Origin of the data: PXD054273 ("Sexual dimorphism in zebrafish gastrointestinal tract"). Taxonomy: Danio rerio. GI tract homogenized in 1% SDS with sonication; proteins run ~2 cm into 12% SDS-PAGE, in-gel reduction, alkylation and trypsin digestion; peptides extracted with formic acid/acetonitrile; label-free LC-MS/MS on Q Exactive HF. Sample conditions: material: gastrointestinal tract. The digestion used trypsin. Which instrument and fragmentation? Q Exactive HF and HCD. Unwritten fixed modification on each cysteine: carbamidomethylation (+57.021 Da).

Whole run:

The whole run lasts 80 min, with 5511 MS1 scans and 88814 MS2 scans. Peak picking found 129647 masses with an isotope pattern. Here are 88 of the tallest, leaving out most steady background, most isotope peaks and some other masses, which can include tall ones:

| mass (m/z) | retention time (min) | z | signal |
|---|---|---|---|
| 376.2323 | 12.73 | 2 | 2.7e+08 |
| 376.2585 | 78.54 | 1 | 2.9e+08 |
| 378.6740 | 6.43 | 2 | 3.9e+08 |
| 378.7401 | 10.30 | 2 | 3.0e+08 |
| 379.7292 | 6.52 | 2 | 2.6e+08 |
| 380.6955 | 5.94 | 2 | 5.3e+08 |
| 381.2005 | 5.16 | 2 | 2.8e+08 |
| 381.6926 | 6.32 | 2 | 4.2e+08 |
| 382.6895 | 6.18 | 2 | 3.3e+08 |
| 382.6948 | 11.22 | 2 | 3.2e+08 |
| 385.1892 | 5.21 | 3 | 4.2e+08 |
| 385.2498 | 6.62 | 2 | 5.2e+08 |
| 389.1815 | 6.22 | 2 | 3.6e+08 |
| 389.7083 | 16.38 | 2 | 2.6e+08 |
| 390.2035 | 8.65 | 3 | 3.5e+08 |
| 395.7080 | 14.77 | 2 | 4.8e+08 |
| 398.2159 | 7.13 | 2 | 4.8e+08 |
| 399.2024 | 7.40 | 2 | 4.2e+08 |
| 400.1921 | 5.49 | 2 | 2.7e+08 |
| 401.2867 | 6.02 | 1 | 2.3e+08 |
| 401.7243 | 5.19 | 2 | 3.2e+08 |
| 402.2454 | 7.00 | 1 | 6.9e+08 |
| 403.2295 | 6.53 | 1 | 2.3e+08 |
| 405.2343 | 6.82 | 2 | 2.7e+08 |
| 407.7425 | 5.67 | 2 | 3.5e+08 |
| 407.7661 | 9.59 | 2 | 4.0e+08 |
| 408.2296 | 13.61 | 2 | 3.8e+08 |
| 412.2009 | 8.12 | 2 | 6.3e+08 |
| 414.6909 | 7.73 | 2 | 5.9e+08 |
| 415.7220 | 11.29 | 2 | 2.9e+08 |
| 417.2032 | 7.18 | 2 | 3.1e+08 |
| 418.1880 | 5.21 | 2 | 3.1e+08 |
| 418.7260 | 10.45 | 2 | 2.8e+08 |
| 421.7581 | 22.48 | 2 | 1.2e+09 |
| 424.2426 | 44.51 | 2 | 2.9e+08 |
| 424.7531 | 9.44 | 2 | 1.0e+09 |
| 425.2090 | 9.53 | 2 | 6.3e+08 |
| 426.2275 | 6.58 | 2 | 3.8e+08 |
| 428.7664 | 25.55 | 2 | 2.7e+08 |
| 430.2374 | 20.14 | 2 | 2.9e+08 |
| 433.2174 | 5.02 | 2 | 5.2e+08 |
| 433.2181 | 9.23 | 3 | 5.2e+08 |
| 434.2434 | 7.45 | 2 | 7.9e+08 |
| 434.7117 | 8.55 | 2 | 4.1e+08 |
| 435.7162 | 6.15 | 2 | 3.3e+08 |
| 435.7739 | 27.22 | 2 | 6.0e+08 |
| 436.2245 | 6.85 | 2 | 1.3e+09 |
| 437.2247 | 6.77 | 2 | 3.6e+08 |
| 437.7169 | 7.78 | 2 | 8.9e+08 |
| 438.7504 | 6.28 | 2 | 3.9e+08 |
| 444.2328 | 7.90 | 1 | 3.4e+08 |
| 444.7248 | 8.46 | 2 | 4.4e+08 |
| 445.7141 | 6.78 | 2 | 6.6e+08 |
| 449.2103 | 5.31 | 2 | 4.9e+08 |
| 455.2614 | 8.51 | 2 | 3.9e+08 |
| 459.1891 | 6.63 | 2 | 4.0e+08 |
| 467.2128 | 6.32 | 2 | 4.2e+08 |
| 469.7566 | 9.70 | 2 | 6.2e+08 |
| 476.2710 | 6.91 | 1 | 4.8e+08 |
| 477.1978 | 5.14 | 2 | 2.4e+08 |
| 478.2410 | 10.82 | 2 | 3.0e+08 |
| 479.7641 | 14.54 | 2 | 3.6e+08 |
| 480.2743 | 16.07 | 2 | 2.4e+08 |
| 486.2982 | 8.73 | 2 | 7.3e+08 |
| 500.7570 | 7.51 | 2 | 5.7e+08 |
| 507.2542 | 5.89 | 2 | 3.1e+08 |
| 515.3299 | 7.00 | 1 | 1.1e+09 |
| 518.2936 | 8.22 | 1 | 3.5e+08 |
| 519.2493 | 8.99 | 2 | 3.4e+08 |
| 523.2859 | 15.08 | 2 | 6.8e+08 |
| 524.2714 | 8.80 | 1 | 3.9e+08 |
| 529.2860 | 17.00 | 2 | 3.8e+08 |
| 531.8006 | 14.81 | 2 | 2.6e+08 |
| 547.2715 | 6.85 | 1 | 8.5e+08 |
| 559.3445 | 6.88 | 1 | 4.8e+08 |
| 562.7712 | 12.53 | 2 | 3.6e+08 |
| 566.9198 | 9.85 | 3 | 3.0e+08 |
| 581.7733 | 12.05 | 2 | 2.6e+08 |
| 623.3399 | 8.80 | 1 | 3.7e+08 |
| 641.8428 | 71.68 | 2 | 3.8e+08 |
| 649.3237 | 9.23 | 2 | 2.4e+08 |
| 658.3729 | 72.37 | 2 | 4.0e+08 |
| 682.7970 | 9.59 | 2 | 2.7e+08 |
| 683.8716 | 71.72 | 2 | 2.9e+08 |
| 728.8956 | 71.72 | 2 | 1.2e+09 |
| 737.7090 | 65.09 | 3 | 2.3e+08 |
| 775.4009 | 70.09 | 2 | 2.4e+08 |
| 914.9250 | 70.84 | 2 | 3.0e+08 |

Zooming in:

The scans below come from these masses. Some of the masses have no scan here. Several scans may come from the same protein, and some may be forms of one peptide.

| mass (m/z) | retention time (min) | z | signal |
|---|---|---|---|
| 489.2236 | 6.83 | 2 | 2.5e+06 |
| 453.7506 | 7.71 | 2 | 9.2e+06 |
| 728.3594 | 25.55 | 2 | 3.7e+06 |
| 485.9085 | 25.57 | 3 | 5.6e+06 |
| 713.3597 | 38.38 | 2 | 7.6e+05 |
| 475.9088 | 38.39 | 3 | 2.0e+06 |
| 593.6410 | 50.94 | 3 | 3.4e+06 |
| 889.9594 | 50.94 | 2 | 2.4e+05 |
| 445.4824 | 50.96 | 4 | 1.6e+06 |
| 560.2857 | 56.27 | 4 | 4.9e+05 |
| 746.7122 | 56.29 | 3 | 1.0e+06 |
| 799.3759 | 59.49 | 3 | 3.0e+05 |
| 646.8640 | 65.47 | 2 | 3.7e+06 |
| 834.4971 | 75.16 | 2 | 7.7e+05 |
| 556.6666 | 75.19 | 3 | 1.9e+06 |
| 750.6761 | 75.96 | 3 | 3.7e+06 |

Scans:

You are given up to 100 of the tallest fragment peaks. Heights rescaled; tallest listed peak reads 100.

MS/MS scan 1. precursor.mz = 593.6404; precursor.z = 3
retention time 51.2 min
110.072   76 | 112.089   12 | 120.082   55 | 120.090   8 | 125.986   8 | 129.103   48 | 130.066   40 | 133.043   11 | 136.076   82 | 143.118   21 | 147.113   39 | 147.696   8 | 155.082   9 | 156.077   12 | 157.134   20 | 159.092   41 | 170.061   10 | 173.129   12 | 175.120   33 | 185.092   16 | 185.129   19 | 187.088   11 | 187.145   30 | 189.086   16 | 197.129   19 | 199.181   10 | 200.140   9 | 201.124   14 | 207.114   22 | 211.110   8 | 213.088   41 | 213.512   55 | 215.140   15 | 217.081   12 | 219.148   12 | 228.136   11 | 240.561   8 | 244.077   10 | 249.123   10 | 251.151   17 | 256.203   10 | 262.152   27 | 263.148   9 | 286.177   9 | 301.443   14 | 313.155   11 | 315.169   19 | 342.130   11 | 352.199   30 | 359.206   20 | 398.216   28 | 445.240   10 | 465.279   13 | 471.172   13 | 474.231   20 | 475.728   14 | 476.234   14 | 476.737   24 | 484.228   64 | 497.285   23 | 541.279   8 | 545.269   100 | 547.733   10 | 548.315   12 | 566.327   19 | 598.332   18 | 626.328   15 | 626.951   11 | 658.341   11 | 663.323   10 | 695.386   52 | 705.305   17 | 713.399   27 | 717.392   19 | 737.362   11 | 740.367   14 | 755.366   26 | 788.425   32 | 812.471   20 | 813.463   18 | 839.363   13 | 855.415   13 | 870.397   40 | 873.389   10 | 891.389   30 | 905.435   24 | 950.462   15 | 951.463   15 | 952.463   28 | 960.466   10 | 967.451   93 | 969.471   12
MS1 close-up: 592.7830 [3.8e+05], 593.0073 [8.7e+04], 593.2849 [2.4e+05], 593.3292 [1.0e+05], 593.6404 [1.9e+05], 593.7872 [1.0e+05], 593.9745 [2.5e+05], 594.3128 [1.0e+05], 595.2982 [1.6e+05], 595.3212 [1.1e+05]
Interpreted peaks: y9 (967.451), imm. H (110.072), y9++ (484.228), imm. F (120.082), b6-H2O (695.386), y1-H2O (129.103), y8 (870.397), y1 (147.113), a2 (187.145), b3 (352.199), y4 (398.216), b6 (713.399), y7 (755.366), y5 (497.285), b7 (812.471), b5 (566.327), b2-H2O (197.129), b2 (215.140), y6 (626.328), b4 (465.279), int. PDEE (471.172), b5-H2O (548.315), int. PDE (342.130), y7-H2O (737.362)
Top candidate: TIHLTFVPDEEVGGHK (99%)
Source protein: Aminoacylase-1 isoform X1 (acy1, A0AC58IDX9)

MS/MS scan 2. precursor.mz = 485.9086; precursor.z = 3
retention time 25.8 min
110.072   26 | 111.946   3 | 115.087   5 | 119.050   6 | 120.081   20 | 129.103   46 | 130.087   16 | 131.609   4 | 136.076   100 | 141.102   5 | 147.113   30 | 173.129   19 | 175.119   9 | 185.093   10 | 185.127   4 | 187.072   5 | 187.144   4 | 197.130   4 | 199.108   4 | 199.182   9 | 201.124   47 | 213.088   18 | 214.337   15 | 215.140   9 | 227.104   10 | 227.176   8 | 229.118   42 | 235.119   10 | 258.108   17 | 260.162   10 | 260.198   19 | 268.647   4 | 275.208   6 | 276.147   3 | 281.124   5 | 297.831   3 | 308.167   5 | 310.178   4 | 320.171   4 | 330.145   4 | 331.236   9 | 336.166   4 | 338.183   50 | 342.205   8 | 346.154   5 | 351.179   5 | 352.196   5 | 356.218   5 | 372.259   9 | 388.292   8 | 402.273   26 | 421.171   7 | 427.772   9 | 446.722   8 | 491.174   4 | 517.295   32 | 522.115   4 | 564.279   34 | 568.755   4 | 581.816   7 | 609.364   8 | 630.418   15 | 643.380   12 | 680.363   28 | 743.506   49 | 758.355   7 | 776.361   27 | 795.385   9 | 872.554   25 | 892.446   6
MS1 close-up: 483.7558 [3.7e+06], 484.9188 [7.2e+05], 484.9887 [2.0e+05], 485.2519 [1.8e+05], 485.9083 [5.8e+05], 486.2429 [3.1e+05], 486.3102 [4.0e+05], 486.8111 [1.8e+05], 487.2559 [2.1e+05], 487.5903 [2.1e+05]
Interpreted peaks: imm. Y (136.076), b3 (338.183), b2 (201.124), y1-H2O (129.103), b5 (564.279), y5 (517.295), y1 (147.113), y6 (680.363), b7 (776.361), imm. H (110.072), y4 (402.273), y2 (260.198), a2 (173.129), int. PD (213.088), int. DAA (258.108), y1-NH3 (130.087), int. PE (227.104), int. PD-CO (185.093), int. HP (235.119), y3 (331.236), y7 (795.385), y8++ (446.722), b7-H2O (758.355), int. YDAA (421.171), y8 (892.446), int. DA (187.072), b3-H2O (320.171), int. PE-CO (199.108), int. AL (185.127)
Top candidate: TVHPEPDYDAALK (99%)
Source protein: Aminoacylase-1 isoform X1 (acy1, A0AC58IDX9)

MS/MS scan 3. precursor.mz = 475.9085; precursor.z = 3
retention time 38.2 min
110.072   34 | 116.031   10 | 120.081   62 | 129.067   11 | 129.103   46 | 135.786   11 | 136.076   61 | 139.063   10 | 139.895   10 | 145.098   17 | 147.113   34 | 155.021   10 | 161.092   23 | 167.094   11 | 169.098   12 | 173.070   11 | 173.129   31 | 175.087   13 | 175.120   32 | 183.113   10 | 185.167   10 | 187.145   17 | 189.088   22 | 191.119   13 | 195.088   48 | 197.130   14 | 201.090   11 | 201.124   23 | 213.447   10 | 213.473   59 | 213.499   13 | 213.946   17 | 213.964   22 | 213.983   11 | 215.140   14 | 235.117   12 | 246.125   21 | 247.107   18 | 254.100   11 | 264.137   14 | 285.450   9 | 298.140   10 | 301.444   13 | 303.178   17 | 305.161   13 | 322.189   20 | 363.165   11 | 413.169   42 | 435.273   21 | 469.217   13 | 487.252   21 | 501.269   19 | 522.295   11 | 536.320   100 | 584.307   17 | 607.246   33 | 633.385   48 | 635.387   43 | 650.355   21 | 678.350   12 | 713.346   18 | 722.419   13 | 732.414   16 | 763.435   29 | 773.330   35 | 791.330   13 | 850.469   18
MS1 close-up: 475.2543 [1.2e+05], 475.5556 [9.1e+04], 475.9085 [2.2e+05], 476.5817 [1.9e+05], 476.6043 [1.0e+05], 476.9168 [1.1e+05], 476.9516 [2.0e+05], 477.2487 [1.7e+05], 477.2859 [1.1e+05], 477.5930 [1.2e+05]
Interpreted peaks: y4 (536.320), imm. F (120.081), b2 (195.088), y5 (635.387), int. PAED (413.169), b8-H2O (773.330), imm. H (110.072), b6 (607.246), y1 (175.120), y3 (435.273), y2 (322.189), y6 (722.419), b8 (791.330), y2-NH3 (305.161), a2 (167.094), int. PAE (298.140)
Top candidate: GHPAEDPSVTLFR (99%)
Source protein: Aminoacylase-1 isoform X1 (acy1, A0AC58IDX9)

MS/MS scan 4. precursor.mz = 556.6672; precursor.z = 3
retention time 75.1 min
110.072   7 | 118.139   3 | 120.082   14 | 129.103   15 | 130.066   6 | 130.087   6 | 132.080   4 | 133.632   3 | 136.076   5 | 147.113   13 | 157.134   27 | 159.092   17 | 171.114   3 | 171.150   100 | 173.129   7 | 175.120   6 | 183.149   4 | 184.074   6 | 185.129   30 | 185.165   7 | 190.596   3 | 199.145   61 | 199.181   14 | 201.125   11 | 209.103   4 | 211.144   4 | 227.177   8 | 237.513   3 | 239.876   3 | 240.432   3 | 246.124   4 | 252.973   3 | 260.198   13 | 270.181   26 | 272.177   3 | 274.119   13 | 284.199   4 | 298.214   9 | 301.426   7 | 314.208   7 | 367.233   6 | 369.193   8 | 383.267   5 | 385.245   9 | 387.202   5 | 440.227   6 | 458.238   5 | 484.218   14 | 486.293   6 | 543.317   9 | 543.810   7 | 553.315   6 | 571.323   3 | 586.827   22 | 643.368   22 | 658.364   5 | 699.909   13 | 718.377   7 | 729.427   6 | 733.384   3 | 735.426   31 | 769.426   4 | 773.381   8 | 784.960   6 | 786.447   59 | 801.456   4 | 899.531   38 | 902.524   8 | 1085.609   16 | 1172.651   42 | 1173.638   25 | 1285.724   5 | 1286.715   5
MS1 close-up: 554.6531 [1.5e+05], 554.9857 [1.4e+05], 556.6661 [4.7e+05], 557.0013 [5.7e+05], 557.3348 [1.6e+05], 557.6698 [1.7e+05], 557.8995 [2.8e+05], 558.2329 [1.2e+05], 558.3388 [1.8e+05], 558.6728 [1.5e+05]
Interpreted peaks: a2 (171.150), b2 (199.145), y7 (786.447), y10 (1172.651), y8 (899.531), y13++ (735.426), int. AI (185.129), int. AI-CO (157.134), b3 (270.181), y11++ (643.368), y10++ (586.827), imm. W (159.092), y9 (1085.609), y1-H2O (129.103), int. II-CO (199.181), y1 (147.113), y2 (260.198), y12++ (699.909), int. SW (274.119), int. IS (201.125), int. AIIS (385.245), y9++ (543.317), int. AII (298.214), int. ISW-H2O (369.193), int. II (227.177), int. IIS (314.208), int. IS-CO (173.129), y1-NH3 (130.087), y4 (486.293), y6 (729.427), y14++ (784.960), y11 (1285.724), int. ISW (387.202), b4 (383.267), int. VAI (284.199), int. SW-CO (246.124), y7-NH3 (769.426), int. VA (171.114)
Top candidate: VVAIISWIGSRPELK (99%)
Source protein: Aminoacylase-1 isoform X1 (acy1, A0AC58IDX9)

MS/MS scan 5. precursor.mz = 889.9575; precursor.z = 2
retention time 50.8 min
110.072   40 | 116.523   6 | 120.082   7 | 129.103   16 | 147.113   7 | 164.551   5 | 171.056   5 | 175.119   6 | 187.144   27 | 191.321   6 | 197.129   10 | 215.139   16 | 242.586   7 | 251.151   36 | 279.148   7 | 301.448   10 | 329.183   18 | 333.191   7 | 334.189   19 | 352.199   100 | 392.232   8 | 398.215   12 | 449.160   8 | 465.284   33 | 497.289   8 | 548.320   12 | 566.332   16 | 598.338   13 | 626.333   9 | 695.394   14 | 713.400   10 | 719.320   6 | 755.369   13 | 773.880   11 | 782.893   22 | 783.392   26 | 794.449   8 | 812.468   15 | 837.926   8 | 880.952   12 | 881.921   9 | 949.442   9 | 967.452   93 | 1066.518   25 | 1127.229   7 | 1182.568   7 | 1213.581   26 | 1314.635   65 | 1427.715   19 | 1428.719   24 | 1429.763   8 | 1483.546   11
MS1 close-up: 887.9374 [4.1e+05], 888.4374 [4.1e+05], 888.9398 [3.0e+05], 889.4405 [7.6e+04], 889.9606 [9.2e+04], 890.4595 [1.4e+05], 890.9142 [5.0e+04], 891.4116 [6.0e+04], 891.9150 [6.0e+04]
The same neutral mass as scan 1, in a different charge state and at about the same time. Shared peaks include that scan's b6, b7, y1, y4, y5, y6, y7 and y9.
Interpreted peaks: b3 (352.199), y9 (967.452), y12 (1314.635), imm. H (110.072), int. IH (251.151), b4 (465.284), a2 (187.144), y11 (1213.581), y14++ isotope (783.392), y10 (1066.518), y13 isotope (1428.719), y14++ (782.893), y13 (1427.715), b3-H2O (334.189), b2 (215.139), b5 (566.332), y1-H2O (129.103), b7 (812.468), b6-H2O (695.394), y7 (755.369), b5-H2O (548.320), y4 (398.215), precursor-H2O++ (880.952), b2-H2O (197.129), b6 (713.400), y9-H2O (949.442), y6 (626.333), y5 (497.289), imm. F (120.082), y1 (147.113)
Top candidate: TIHLTFVPDEEVGGHK (99%)
Source protein: Aminoacylase-1 isoform X1 (acy1, A0AC58IDX9)

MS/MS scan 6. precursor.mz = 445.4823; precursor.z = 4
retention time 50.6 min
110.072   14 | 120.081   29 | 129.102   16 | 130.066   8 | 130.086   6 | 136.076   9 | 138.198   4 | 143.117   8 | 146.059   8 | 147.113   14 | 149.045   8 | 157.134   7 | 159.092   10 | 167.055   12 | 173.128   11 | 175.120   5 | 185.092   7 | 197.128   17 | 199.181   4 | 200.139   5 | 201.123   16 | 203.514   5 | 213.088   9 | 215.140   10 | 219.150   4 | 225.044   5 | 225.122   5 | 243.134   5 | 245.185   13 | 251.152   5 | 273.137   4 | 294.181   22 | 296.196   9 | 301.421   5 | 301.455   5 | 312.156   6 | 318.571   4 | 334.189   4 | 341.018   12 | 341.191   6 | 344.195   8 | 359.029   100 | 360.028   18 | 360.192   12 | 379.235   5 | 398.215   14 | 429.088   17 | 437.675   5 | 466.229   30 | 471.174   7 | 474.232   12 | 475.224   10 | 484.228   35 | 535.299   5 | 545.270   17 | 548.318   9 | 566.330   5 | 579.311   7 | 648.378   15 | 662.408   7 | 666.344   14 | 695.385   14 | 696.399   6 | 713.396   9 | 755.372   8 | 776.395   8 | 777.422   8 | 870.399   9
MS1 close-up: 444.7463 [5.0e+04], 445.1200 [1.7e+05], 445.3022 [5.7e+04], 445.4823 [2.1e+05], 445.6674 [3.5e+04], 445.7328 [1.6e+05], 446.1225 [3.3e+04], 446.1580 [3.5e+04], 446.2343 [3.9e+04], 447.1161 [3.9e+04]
Same neutral mass as scan 5, at another charge and at about the same time. The peaks in common include that scan's b2, b5, b6, y1, y4 and y7.
Interpreted peaks: y9++ (484.228), imm. F (120.081), b2-H2O (197.128), y1-H2O (129.102), imm. H (110.072), y1 (147.113), b6-H2O (695.385), y4 (398.215), y9-H2O++ (475.224), b2 (215.140), y8 (870.399), b6 (713.396), b5-H2O (548.318), int. FVP (344.195), y7 (755.372), int. PDEE (471.174), y3 (341.191), int. VPD (312.156), y1-NH3 (130.086), b5 (566.330), b3-H2O (334.189)
Top candidate: TIHLTFVPDEEVGGHK (99%)
Source protein: Aminoacylase-1 isoform X1 (acy1, A0AC58IDX9)

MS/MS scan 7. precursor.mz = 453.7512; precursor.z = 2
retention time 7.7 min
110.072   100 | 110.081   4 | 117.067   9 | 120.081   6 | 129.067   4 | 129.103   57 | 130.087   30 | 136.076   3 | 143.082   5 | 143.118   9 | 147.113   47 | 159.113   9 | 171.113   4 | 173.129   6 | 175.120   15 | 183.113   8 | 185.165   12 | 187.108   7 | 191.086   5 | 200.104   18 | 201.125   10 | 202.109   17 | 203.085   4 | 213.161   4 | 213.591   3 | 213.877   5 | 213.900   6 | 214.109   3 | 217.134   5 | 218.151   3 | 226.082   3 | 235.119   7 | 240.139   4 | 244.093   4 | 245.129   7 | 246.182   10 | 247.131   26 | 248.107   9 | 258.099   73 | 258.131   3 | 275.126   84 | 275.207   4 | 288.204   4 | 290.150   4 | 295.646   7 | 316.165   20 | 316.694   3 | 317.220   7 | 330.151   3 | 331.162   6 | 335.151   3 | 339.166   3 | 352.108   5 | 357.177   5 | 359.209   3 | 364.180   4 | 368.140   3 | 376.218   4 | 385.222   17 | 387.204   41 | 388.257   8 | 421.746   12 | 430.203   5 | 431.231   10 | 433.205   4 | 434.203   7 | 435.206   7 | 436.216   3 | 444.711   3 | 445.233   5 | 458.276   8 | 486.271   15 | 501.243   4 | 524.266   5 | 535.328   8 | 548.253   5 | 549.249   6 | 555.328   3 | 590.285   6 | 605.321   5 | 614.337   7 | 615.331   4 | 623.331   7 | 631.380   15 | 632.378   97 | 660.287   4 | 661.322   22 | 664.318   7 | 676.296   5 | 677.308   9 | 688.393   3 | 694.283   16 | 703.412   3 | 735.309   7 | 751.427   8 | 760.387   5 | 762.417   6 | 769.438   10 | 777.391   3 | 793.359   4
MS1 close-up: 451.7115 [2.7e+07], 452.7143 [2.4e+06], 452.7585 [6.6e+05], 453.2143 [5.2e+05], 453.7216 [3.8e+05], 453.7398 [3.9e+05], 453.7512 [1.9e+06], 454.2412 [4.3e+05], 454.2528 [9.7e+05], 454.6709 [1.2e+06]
Interpreted peaks: imm. H (110.072), y6 (632.378), b2 (275.126), y1-H2O (129.103), y1 (147.113), int. PFAA (387.204), y1-NH3 (130.087), a2 (247.131), b6 (661.322), int. PFA (316.165), y7++ (385.222), int. PFAAV (486.271), y7 (769.438), y2 (246.182), int. AV-CO (143.118), y5 (535.328), y4 (388.257), y3 (317.220), int. PF (245.129), int. HP (235.119), b5++ (295.646), b6++ (331.162), imm. F (120.081), b5 (590.285), int. AA (143.082), int. PF-CO (217.134), b7 (760.387), b4-H2O (501.243), int. AV (171.113), int. FAA (290.150), y6++ (316.694)
Top candidate: HHPFAAVK (99%)
Source protein: Aminoacylase-1 isoform X1 (acy1, A0AC58IDX9)

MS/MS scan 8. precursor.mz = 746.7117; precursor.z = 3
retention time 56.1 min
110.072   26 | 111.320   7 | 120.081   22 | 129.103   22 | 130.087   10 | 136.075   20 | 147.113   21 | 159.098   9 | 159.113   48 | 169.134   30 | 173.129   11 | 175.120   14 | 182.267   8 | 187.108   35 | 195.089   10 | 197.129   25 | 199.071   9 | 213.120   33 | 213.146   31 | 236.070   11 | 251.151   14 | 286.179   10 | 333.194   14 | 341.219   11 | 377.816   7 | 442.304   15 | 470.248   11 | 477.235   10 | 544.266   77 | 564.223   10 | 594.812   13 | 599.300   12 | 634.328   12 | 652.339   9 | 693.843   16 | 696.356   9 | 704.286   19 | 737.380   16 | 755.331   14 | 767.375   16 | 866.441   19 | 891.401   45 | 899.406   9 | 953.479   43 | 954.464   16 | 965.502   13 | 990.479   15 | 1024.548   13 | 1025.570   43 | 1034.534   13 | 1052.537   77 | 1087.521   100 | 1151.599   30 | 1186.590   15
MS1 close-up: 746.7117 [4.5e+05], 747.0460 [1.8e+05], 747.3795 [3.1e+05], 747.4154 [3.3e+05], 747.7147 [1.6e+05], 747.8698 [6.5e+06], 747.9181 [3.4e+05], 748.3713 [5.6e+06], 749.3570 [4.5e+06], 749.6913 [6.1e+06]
Interpreted peaks: y8 (1087.521), y8++ (544.266), b10 (1052.537), a2 (159.113), y6 (891.401), b9 (953.479), b2 (187.108), int. VP-CO (169.134), b11 (1151.599), imm. H (110.072), int. VP (197.129), y1-H2O (129.103), y1 (147.113), imm. Y (136.075), b7 (737.380), y7 (990.479), y9 (1186.590), y2 (333.194), b10-H2O (1034.534), a10 (1024.548), y4 (599.300), y10-H2O++ (634.328), y3 (470.248), y1-NH3 (130.087), b9++ (477.235), b3 (286.179)
Top candidate: SVVLNSHTDVVPVYEEHWK (99%)
Source protein: Aminoacylase-1 isoform X1 (acy1, A0AC58IDX9)

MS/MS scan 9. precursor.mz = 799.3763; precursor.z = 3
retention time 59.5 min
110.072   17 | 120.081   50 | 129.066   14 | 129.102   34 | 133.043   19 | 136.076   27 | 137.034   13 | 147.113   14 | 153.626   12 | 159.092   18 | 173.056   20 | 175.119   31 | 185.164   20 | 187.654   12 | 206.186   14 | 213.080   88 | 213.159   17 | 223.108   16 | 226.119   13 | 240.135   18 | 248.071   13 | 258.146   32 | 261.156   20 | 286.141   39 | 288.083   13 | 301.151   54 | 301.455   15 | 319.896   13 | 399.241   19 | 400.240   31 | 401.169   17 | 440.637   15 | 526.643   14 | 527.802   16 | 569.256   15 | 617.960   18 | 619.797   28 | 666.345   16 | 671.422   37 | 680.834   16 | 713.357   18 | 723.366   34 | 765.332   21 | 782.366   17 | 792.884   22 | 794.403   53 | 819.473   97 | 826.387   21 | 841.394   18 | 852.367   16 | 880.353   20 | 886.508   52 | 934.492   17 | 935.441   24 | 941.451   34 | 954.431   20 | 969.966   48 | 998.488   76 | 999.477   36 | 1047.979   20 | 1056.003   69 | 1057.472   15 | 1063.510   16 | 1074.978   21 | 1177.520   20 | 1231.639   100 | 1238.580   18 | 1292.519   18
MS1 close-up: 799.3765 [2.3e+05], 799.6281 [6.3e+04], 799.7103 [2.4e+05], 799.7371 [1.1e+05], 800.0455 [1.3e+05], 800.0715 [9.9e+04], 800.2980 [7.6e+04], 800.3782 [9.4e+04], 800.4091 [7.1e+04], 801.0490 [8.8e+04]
Interpreted peaks: y11 (1231.639), y7 (819.473), y20++ (998.488), y21++ (1056.003), imm. F (120.081), y19++ (969.966), b3 (286.141), y18++ (941.451), a3 (258.146), y1 (175.119), y15-NH3++ (826.387), b2 (173.056), y13++ (713.357), b4 (401.169), imm. H (110.072), y8 (934.492)
Top candidate: DGLN[Deamidated]GGGGVQDGHPAEDPSVTLFR (90%)
Source protein: Aminoacylase-1 isoform X1 (acy1, A0AC58IDX9)

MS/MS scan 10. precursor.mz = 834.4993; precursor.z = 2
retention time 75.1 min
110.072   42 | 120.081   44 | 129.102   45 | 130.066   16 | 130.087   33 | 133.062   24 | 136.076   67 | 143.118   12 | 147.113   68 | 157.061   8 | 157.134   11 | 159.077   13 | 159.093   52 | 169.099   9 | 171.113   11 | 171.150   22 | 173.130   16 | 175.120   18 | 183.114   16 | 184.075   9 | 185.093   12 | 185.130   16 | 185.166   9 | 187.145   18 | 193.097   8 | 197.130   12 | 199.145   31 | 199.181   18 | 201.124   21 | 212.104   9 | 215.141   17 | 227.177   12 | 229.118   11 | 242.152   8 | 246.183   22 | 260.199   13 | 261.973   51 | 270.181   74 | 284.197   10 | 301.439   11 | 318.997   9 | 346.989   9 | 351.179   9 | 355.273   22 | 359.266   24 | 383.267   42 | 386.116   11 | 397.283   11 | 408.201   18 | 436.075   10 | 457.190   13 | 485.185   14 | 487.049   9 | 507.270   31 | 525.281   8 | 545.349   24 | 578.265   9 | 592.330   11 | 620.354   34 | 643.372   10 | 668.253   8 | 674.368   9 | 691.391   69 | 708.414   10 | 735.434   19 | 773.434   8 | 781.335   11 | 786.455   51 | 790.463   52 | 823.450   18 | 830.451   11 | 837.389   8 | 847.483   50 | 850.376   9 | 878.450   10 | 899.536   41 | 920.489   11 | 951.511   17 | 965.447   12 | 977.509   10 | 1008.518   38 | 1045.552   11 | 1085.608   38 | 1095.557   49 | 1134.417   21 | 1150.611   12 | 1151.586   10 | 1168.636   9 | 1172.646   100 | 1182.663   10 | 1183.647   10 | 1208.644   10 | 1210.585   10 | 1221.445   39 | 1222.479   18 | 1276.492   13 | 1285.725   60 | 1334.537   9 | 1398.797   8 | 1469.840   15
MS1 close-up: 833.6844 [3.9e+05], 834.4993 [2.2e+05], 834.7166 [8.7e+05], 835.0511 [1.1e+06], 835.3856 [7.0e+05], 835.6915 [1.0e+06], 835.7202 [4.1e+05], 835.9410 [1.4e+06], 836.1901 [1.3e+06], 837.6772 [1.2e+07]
Same neutral mass as scan 4, in a different charge state and at about the same time. Recurring here: that scan's y2, y7, y8, y9, y10, y11, y11++ and y13++.
Interpreted peaks: y10 (1172.646), b3 (270.181), y12-NH3++ (691.391), y1 (147.113), y11 (1285.725), imm. W (159.093), y7 (786.455), y1-H2O (129.102), b4 (383.267), y8 (899.536), y9 (1085.608), y1-NH3 (130.087), b2 (199.145), a2 (171.150), a4 (355.273), y13++ (735.434), y13 (1469.840), y2 (260.199), int. VAII (397.283), y11++ (643.372), int. VAI (284.197), y12 (1398.797)
Top candidate: VVAIISWIGSRPELK (99%)
Source protein: Aminoacylase-1 isoform X1 (acy1, A0AC58IDX9)

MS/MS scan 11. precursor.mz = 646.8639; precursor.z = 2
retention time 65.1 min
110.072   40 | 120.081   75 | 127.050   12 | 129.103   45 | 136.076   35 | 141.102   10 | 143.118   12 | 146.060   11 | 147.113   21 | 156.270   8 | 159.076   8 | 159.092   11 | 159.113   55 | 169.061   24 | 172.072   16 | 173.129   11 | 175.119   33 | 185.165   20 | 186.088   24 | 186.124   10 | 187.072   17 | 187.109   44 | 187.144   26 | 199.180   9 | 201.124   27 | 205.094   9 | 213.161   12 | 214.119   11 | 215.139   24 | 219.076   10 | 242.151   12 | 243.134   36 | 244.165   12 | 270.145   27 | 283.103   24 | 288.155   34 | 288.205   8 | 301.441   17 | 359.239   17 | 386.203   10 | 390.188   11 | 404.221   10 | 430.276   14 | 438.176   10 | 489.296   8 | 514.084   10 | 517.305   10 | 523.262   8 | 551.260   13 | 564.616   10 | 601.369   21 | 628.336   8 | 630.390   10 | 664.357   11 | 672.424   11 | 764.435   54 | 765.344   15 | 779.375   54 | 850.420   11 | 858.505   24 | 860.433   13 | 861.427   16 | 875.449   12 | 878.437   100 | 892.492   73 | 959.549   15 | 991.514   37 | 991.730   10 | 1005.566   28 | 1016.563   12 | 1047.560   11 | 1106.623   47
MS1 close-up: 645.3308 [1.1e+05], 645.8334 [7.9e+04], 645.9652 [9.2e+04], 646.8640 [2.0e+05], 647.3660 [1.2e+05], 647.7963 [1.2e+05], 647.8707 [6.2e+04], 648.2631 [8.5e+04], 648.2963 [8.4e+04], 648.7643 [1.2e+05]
Interpreted peaks: y7 (892.492), a2 (159.113), y6 (764.435), y9 (1106.623), b2 (187.109), imm. Y (136.076), b3 (288.155), y1 (175.119), y8 (1005.566), b3-H2O (270.145), y5 (601.369), y3 (359.239), y7-NH3 (875.449), y2 (288.205)
Top candidate: SVTIQYIEAIR (99%)
Source protein: Aminoacylase-1 isoform X1 (acy1, A0AC58IDX9)

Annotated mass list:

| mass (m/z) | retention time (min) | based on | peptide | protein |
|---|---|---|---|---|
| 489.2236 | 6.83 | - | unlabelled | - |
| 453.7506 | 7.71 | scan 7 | HHPFAAVK | acy1 |
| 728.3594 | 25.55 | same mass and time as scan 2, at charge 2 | TVHPEPDYDAALK | acy1 |
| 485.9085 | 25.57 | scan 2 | TVHPEPDYDAALK | acy1 |
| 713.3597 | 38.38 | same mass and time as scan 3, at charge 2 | GHPAEDPSVTLFR | acy1 |
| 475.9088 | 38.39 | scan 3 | GHPAEDPSVTLFR | acy1 |
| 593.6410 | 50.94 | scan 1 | TIHLTFVPDEEVGGHK | acy1 |
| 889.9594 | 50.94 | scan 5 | TIHLTFVPDEEVGGHK | acy1 |
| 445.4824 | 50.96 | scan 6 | TIHLTFVPDEEVGGHK | acy1 |
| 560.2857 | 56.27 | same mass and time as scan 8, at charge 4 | SVVLNSHTDVVPVYEEHWK | acy1 |
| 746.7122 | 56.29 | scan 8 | SVVLNSHTDVVPVYEEHWK | acy1 |
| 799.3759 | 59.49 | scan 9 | DGLN[Deamidated]GGGGVQDGHPAEDPSVTLFR | acy1 |
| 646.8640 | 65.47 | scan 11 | SVTIQYIEAIR | acy1 |
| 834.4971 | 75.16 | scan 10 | VVAIISWIGSRPELK | acy1 |
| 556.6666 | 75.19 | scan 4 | VVAIISWIGSRPELK | acy1 |
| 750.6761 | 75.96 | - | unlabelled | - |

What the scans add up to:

- Scans 1, 2, 3, 4, 5, 6, 7, 8, 9, 10 and 11: 8 peptides of Aminoacylase-1 isoform X1 (acy1, A0AC58IDX9). These scans cover residues 13-36, 43-55, 78-119, 135-145 and 157-172 of its 427 residues.